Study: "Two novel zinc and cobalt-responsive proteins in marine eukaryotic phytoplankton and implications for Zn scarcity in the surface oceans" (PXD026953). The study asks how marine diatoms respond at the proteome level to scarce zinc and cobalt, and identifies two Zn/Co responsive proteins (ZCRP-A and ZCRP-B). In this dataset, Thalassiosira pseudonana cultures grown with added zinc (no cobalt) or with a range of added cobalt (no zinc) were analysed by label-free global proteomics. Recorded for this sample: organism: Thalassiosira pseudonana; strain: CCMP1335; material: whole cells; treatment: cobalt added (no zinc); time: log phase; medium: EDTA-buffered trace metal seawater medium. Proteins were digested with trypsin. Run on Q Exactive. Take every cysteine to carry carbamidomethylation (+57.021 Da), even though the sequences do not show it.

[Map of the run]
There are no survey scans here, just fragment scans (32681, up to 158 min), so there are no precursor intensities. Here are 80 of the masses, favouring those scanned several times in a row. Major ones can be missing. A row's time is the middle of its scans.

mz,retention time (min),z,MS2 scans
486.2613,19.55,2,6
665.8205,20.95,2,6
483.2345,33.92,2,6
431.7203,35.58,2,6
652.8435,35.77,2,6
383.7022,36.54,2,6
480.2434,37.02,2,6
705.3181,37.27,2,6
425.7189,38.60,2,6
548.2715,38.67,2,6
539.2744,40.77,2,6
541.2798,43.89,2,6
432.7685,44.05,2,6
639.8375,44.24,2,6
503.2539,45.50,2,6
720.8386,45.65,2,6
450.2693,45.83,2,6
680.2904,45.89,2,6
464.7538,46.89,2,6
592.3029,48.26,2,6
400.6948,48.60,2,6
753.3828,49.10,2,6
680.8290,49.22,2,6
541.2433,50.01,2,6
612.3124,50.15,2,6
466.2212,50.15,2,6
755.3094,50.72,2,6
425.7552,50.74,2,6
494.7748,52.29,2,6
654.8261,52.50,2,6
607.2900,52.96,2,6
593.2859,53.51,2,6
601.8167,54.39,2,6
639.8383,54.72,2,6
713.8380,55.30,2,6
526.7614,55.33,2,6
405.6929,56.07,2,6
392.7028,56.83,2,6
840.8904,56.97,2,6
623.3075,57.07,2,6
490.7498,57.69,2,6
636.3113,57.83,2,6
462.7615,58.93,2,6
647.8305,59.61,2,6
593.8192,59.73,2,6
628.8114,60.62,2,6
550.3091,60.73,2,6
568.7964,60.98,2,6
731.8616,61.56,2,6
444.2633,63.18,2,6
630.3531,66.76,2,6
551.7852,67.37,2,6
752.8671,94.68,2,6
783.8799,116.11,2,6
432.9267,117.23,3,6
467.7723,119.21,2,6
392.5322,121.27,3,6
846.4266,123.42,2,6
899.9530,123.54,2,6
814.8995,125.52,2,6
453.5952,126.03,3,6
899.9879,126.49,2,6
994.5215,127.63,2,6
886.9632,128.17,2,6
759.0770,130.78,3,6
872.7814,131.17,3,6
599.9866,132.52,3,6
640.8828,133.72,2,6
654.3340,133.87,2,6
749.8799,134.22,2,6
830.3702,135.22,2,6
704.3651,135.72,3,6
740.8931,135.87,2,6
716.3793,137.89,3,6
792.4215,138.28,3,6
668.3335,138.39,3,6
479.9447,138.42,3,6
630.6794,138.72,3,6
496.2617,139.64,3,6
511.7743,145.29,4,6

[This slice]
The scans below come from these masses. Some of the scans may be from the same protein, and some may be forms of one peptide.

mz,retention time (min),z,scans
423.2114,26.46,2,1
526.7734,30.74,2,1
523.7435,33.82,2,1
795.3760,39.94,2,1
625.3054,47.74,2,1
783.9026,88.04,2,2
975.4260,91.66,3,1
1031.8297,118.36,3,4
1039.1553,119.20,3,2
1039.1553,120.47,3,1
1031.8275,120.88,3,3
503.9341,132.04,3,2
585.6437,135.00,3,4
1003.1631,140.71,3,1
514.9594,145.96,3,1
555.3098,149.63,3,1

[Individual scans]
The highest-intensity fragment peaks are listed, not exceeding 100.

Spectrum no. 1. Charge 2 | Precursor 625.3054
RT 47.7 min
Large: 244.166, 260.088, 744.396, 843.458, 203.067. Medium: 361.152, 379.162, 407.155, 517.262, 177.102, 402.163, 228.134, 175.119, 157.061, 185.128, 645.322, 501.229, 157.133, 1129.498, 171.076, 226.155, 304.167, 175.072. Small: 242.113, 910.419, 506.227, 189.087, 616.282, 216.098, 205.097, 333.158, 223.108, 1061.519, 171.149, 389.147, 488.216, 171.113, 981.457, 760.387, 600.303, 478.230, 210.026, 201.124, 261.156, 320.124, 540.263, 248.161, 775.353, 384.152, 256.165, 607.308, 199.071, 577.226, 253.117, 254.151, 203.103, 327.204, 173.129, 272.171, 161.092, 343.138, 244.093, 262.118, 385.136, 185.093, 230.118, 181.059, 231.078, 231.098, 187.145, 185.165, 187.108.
Labelled peaks: 244.166 -> y2, 517.262 -> y5, 645.322 -> y6, 744.396 -> y7, 843.458 -> y8, 203.067 -> b2, 260.088 -> b3, 407.155 -> b4, 506.227 -> b5, 226.155 -> y2-H2O, 389.147 -> b4-H2O, 488.216 -> b5-H2O, 175.072 -> a2, 379.162 -> a4, 478.230 -> a5, 177.102 -> GF-CO internal, 205.097 -> GF internal, 228.134 -> VQ internal, 304.167 -> GFV internal, 320.124 -> DGF internal, 327.204 -> VVQ internal, 402.163 -> QTGD internal
Assignment: SDGFVVQTGDPK
Certainty: confident, 99%
Not ruled out: none

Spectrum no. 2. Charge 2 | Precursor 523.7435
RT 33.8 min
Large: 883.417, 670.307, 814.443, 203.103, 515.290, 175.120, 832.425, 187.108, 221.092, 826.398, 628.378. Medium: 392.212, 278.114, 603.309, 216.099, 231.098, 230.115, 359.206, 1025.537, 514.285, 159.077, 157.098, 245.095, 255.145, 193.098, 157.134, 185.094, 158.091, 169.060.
Labelled peaks: 392.212 -> y4, 670.307 -> y6, 826.398 -> y8, 883.417 -> y9, 221.092 -> b2, 278.114 -> b3, 193.098 -> a2
Assignment: YGGVDYSGTK
Certainty: confident, 99%
Not ruled out: none

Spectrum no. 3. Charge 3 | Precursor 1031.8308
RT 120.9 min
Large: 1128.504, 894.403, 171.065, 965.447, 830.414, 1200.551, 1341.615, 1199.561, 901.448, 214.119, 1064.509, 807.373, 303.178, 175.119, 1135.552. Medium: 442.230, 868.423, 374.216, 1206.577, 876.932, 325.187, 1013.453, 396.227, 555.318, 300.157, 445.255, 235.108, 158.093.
Labelled peaks: 175.119 -> y1, 303.178 -> y2, 374.216 -> y3, 445.255 -> y4, 807.373 -> y7, 894.403 -> y8, 965.447 -> y9, 1128.504 -> y10, 1199.561 -> y11, 1341.615 -> y13, 214.119 -> b3, 442.230 -> b5, 555.318 -> b6, 158.093 -> y1-NH3, 830.414 -> y8-CH4SO, 901.448 -> y9-CH4SO, 1064.509 -> y10-CH4SO, 1135.552 -> y11-CH4SO, 235.108 -> AY internal, 300.157 -> AID internal, 325.187 -> PLN internal, 396.227 -> PLNA internal
Assignment: AAAIDINNTGPGDFPLNAAAAYASSQM[Oxidation]AAQR
Certainty: fairly confident, 90%
Not ruled out: none

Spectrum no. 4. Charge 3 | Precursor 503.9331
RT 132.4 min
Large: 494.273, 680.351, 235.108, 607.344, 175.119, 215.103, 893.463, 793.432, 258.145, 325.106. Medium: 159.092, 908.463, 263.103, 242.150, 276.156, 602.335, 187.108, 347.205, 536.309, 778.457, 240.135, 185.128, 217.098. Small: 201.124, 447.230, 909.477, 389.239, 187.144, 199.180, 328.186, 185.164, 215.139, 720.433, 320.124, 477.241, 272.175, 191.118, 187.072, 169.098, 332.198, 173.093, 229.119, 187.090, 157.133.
Labelled peaks: 175.119 -> y1, 893.463 -> y9, 447.230 -> y9++, 263.103 -> b2, 320.124 -> b3, 908.463 -> b9, 235.108 -> a2, 242.150 -> GAL internal
Assignment: DFGALIPGHGGVVDR
Certainty: fairly confident, 90%
Not ruled out: none
Another precursor seems to contribute: VDLWFATR, 2+, precursor 504.27. Ions: 215.103 -> b2, 328.186 -> b3, 347.205 -> y3, 494.273 -> y4, 680.351 -> y5, 793.432 -> y6

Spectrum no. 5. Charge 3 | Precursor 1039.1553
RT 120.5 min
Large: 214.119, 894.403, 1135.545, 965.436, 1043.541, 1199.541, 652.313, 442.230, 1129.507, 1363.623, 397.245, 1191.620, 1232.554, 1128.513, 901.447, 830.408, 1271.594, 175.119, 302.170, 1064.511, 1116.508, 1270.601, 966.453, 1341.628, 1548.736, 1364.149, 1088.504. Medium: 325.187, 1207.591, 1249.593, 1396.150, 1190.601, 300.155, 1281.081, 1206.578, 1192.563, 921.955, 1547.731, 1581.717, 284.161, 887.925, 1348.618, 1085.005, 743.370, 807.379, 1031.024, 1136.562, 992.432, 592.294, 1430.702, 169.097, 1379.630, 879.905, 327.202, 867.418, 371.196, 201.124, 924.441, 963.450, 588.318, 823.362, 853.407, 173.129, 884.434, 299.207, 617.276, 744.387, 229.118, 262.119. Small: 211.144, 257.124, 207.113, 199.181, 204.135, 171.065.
Relative to scan 3, the neutral mass is about 21.97 Da heavier. Shared peaks include scan 3's b5, y1, y7, y8, y9, y10, y11 and y13.
Labelled peaks: 175.119 -> y1, 592.294 -> y5, 807.379 -> y7, 894.403 -> y8, 965.436 -> y9, 1128.513 -> y10, 1199.541 -> y11, 1270.601 -> y12, 1341.628 -> y13, 1116.508 -> y22++, 1281.081 -> y25++, 214.119 -> b3, 327.202 -> b4, 442.230 -> b5, 884.434 -> b9, 1232.554 -> b13, 1379.630 -> b14, 830.408 -> y8-CH4SO, 901.447 -> y9-CH4SO, 1064.511 -> y10-CH4SO, 1135.545 -> y11-CH4SO, 867.418 -> b9-NH3, 924.441 -> b10-NH3, 299.207 -> a4, 257.124 -> NAA internal, 300.155 -> AID internal, 325.187 -> PLN internal, 371.196 -> AAID internal, 1129.507 -> y10 isotope, 1271.594 -> y12 isotope
Assignment: AAAIDINNTGPGDFPLNAAAAYASSQM[Oxidation]AAQR with a sodium ion in place of a proton (+21.982 Da); the site is not settled
Certainty: fairly confident, 90%
Not ruled out: none

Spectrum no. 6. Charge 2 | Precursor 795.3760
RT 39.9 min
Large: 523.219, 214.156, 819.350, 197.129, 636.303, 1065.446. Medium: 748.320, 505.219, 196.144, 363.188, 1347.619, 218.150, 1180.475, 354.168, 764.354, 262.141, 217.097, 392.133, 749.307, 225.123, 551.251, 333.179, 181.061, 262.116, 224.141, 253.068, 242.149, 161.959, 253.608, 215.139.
Labelled peaks: 218.150 -> y2, 333.179 -> y3, 505.219 -> y5, 748.320 -> y7, 819.350 -> y8, 1347.619 -> y13, 242.149 -> b2, 224.141 -> b2-H2O, 225.123 -> b2-NH3, 354.168 -> b3-NH3, 214.156 -> a2
Assignment: QIEQSALANEGDDAK with an M+1 precursor
Certainty: fairly confident, 90%
Not ruled out: none

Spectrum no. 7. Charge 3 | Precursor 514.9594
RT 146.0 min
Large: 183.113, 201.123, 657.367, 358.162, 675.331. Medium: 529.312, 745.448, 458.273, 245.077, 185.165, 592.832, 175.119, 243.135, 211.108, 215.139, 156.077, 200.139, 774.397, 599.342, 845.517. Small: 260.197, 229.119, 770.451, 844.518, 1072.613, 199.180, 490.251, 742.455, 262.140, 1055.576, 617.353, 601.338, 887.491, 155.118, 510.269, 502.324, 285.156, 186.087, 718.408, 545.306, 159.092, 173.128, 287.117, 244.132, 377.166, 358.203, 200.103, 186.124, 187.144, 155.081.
Labelled peaks: 260.197 -> y2, 187.144 -> y3++, 502.324 -> y4, 617.353 -> y5, 745.448 -> y6, 844.518 -> y7, 601.338 -> y10++, 229.119 -> b2, 599.342 -> y5-H2O, 592.832 -> y10-NH3++, 211.108 -> b2-H2O, 201.123 -> a2, 358.162 -> IED internal
Assignment: EVIEDLVKDELIK
Certainty: confident, 99%
Not ruled out: none

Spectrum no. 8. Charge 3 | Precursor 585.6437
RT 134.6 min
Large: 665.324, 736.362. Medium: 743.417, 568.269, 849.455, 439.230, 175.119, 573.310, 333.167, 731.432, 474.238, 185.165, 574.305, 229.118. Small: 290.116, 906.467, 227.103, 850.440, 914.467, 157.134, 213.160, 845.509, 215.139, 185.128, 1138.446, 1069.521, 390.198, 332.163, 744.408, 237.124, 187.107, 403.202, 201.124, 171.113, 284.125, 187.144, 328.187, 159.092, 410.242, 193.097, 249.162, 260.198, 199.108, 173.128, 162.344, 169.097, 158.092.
Labelled peaks: 175.119 -> y1, 665.324 -> b6, 333.167 -> b6++, 736.362 -> b7, 849.455 -> b8, 158.092 -> y1-NH3, 169.097 -> b2-NH3, 157.134 -> AI-CO internal, 185.128 -> AI internal
Assignment: GKTQSYAIFVVRDDR
Certainty: leaning, 70%
Not ruled out: none

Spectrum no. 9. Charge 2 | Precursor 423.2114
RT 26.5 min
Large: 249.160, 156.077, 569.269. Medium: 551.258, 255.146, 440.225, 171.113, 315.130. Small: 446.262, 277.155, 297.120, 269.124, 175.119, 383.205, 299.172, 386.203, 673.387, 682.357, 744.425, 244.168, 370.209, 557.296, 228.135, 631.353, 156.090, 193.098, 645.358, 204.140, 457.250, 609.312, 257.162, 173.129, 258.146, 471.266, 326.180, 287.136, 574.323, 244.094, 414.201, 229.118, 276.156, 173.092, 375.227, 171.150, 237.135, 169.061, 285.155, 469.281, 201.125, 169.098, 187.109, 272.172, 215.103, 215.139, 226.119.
Labelled peaks: 156.077 -> y1, 255.146 -> y2, 326.180 -> y3, 383.205 -> y4, 440.225 -> y5, 569.269 -> y6, 682.357 -> y7, 277.155 -> b2, 237.135 -> y2-H2O, 551.258 -> y6-H2O, 249.160 -> a2, 171.113 -> AV internal, 228.135 -> GAV internal, 244.094 -> EGG internal, 285.155 -> GGAV internal, 315.130 -> EGGA internal
Assignment: YIEGGAVH
Certainty: confident, 99%
Not ruled out: none

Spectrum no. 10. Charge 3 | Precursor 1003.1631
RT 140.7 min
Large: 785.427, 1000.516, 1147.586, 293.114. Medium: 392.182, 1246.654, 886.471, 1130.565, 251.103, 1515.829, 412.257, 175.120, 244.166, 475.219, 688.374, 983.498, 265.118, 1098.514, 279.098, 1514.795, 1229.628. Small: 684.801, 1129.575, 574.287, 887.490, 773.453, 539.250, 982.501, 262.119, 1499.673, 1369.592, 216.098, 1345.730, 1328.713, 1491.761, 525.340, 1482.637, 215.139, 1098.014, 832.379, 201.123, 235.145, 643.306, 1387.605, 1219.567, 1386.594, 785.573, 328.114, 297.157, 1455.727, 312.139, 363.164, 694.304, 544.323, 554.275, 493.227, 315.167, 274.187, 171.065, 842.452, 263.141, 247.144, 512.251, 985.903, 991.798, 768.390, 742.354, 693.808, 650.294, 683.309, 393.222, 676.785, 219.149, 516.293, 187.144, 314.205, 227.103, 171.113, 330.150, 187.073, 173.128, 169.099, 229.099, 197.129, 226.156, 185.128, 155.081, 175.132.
Labelled peaks: 175.120 -> y1, 274.187 -> y2, 544.323 -> y5, 688.374 -> y7, 785.427 -> y8, 393.222 -> y8++, 886.471 -> y9, 1000.516 -> y10, 1147.586 -> y11, 1246.654 -> y12, 1345.730 -> y13, 293.114 -> b2, 392.182 -> b3, 539.250 -> b4, 1386.594 -> b12, 1499.673 -> b13, 768.390 -> y8-NH3, 982.501 -> y10-H2O, 983.498 -> y10-NH3, 1129.575 -> y11-H2O, 1130.565 -> y11-NH3, 1229.628 -> y12-NH3, 1328.713 -> y13-NH3, 1491.761 -> y14-NH3, 265.118 -> a2, 155.081 -> PG internal, 173.128 -> SL-CO internal, 201.123 -> SL internal, 216.098 -> TN internal, 219.149 -> VF-CO internal, 235.145 -> YV-CO internal, 247.144 -> VF internal, 262.119 -> FN internal, 263.141 -> YV internal, 297.157 -> LNS-H2O internal, 315.167 -> LNS internal, 363.164 -> FTN internal, 1387.605 -> b12 isotope
Assignment: YEVFTNNGM[Oxidation]LNSLYVVFNTPGSGNVVR
Certainty: confident, 99%
Not ruled out: none

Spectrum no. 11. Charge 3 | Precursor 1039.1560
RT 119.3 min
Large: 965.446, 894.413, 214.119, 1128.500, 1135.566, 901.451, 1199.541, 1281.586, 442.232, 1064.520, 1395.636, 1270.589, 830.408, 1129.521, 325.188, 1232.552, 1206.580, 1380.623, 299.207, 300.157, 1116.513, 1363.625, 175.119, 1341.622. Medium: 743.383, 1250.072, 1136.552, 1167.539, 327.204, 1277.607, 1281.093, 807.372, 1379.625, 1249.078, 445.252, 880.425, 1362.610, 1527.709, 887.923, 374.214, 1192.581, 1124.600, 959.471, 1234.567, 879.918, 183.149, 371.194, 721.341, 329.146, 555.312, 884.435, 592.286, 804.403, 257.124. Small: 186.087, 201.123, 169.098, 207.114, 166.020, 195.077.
Same precursor as scan 5. The peaks in common include scan 5's y8, y9, y10, y11, y12, y13, y22++ and y25++.
Labelled peaks: 175.119 -> y1, 374.214 -> y3, 445.252 -> y4, 592.286 -> y5, 807.372 -> y7, 894.413 -> y8, 965.446 -> y9, 1128.500 -> y10, 1199.541 -> y11, 1270.589 -> y12, 1341.622 -> y13, 1116.513 -> y22++, 1281.093 -> y25++, 214.119 -> b3, 327.204 -> b4, 442.232 -> b5, 555.312 -> b6, 884.435 -> b9, 1232.552 -> b13, 1379.625 -> b14, 743.383 -> y7-CH4SO, 830.408 -> y8-CH4SO, 901.451 -> y9-CH4SO, 1206.580 -> y12-CH4SO, 1395.636 -> y14-NH3, 1249.078 -> y25-CH4SO++, 1362.610 -> b14-NH3, 299.207 -> a4, 186.087 -> NA internal, 257.124 -> NAA internal, 300.157 -> AID internal, 325.188 -> PLN internal, 371.194 -> AAID internal
Assignment: AAAIDINNTGPGDFPLNAAAAYASSQM[Oxidation]AAQR with a sodium ion in place of a proton (+21.982 Da); the site is not settled
Certainty: fairly confident, 90%
Not ruled out: none

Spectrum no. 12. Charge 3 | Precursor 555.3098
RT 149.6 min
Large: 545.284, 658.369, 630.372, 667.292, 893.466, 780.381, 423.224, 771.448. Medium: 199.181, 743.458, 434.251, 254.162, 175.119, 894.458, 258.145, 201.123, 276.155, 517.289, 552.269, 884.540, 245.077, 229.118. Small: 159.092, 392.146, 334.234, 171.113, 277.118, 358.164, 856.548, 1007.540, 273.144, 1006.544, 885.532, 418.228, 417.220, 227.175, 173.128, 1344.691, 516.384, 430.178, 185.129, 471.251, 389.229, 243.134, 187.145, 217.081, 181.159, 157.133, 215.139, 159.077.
Labelled peaks: 276.155 -> y2, 423.224 -> y3, 552.269 -> y4, 667.292 -> y5, 780.381 -> y6, 893.466 -> y7, 1006.544 -> y8, 254.162 -> b2, 417.220 -> b3, 545.284 -> b4, 273.144 -> b4++, 658.369 -> b5, 771.448 -> b6, 884.540 -> b7, 258.145 -> y2-H2O, 434.251 -> b7-NH3++, 389.229 -> a3, 517.289 -> a4, 630.372 -> a5, 743.458 -> a6, 199.181 -> IL-CO internal, 201.123 -> LD-CO internal, 217.081 -> DE-CO internal, 227.175 -> IL internal, 229.118 -> LD internal, 245.077 -> DE internal, 277.118 -> EF internal, 358.164 -> LDE internal, 392.146 -> DEF internal, 1007.540 -> y8 isotope
Assignment: RPYQILLLDEFEK
Certainty: confident, 98%
Not ruled out: none

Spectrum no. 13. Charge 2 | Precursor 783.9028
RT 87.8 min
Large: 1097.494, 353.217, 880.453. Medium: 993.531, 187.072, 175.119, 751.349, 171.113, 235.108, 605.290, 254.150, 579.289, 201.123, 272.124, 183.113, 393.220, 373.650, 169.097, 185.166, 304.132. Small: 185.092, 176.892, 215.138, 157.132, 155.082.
Labelled peaks: -
Assignment: unknown

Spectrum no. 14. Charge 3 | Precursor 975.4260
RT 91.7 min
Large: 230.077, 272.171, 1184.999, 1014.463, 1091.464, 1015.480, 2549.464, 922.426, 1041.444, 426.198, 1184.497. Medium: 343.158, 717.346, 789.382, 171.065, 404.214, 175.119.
Labelled peaks: -
Assignment: no reliable match

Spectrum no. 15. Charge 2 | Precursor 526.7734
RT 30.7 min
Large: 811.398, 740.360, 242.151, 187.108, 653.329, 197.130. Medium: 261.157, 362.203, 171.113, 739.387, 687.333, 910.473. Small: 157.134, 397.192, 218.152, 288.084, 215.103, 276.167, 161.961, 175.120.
Labelled peaks: 261.157 -> y2, 362.203 -> y3, 653.329 -> y6, 740.360 -> y7, 811.398 -> y8, 910.473 -> y9, 242.151 -> b3, 171.113 -> AV internal
Assignment: AAVASGSFTNK
Certainty: confident, 99%
Not ruled out: none

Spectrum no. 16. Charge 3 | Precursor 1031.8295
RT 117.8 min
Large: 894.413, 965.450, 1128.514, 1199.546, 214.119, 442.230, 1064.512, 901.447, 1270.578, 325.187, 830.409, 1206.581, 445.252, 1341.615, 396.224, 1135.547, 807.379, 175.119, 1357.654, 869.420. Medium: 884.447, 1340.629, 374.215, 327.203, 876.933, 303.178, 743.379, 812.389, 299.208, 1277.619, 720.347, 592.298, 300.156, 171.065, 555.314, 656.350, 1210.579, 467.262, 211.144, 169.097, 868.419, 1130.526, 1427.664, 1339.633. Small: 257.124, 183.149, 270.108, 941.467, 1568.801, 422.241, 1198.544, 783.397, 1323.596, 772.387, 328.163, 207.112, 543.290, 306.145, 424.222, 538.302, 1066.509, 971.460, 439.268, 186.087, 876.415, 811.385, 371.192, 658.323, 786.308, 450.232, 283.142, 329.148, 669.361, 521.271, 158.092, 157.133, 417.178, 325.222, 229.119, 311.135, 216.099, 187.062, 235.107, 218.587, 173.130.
Same precursor as scan 3, but 3 min earlier. Recurring here: scan 3's y3, y4, y7, y8, y9, y10, y11 and y13.
Labelled peaks: 175.119 -> y1, 303.178 -> y2, 374.215 -> y3, 445.252 -> y4, 720.347 -> y6, 807.379 -> y7, 894.413 -> y8, 965.450 -> y9, 1128.514 -> y10, 1199.546 -> y11, 1270.578 -> y12, 1341.615 -> y13, 214.119 -> b3, 327.203 -> b4, 442.230 -> b5, 555.314 -> b6, 669.361 -> b7, 783.397 -> b8, 884.447 -> b9, 941.467 -> b10, 1210.579 -> b13, 1357.654 -> b14, 158.092 -> y1-NH3, 656.350 -> y6-CH4SO, 743.379 -> y7-CH4SO, 830.409 -> y8-CH4SO, 901.447 -> y9-CH4SO, 1064.512 -> y10-CH4SO, 1135.547 -> y11-CH4SO, 1206.581 -> y12-CH4SO, 1277.619 -> y13-CH4SO, 811.385 -> y16-H2O++, 424.222 -> b5-H2O, 1339.633 -> b14-H2O, 299.208 -> a4, 183.149 -> PL-CO internal, 186.087 -> NA internal, 207.112 -> AY-CO internal, 211.144 -> PL internal, 216.099 -> NT internal, 229.119 -> ID internal, 235.107 -> AY internal, 257.124 -> NAA internal, 270.108 -> PGD internal, 300.156 -> AID internal, 306.145 -> AAY internal, 325.187 -> PLN internal, 328.163 -> NAAA internal, 371.192 -> AAID internal, 396.224 -> PLNA internal, 417.178 -> PGDF internal, 467.262 -> PLNAA internal, 538.302 -> PLNAAA internal
Assignment: AAAIDINNTGPGDFPLNAAAAYASSQM[Oxidation]AAQR
Certainty: confident, 99%
Not ruled out: none

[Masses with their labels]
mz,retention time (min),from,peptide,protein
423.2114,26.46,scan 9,YIEGGAVH,Uncharacterized protein (B8CAG8)
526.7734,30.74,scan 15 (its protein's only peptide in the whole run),AAVASGSFTNK,Tpt4 (rests on one peptide)
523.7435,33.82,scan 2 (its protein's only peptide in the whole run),YGGVDYSGTK,DUF1517 domain-containing protein (B8LCS8) (rests on one peptide)
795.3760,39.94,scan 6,QIEQSALANEGDDAK with an M+1 precursor,clpA
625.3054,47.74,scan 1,SDGFVVQTGDPK,peptidylprolyl isomerase (B8C931)
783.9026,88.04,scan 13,not assigned,-
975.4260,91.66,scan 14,not assigned,-
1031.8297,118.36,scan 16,AAAIDINNTGPGDFPLNAAAAYASSQM[Oxidation]AAQR,Uncharacterized protein (B8CAG8)
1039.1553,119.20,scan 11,"AAAIDINNTGPGDFPLNAAAAYASSQM[Oxidation]AAQR and a sodium ion in place of a proton (+21.982 Da), position not fixed by the fragments",Uncharacterized protein (B8CAG8)
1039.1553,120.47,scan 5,AAAIDINNTGPGDFPLNAAAAYASSQM[Oxidation]AAQR with a sodium ion in place of a proton (+21.982 Da) (unlocalised),Uncharacterized protein (B8CAG8)
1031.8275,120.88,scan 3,AAAIDINNTGPGDFPLNAAAAYASSQM[Oxidation]AAQR,Uncharacterized protein (B8CAG8)
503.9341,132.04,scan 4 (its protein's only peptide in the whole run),DFGALIPGHGGVVDR,Phosphatidate cytidylyltransferase (B8C152) (rests on one peptide)
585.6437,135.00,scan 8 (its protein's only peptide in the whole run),GKTQSYAIFVVRDDR (uncertain),"N,N-dimethylformamidase beta subunit-like C-terminal domain-containing protein (A0AAD3D6R9), if the peptide is right (rests on one peptide)"
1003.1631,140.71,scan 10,YEVFTNNGM[Oxidation]LNSLYVVFNTPGSGNVVR,Uncharacterized protein (B8CAG8)
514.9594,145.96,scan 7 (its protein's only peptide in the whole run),EVIEDLVKDELIK,NAD(P)-binding domain-containing protein (B8BVP1) (rests on one peptide)
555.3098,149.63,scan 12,RPYQILLLDEFEK,clpA

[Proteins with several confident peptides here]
- Scans 3, 5, 9, 10, 11 and 16: 3 peptides of Uncharacterized protein (THAPSDRAFT_24512, B8CAG8, Thalassiosira pseudonana). These scans cover residues 117-147, 158-165 and 204-230 of its 248 residues.
- Scans 6 and 12: 2 peptides of Member of the clp superfamily, large regulatory subunit (clpA, B5YLI2, Thalassiosira pseudonana). These scans cover residues 264-278 and 518-530 of its 698 residues.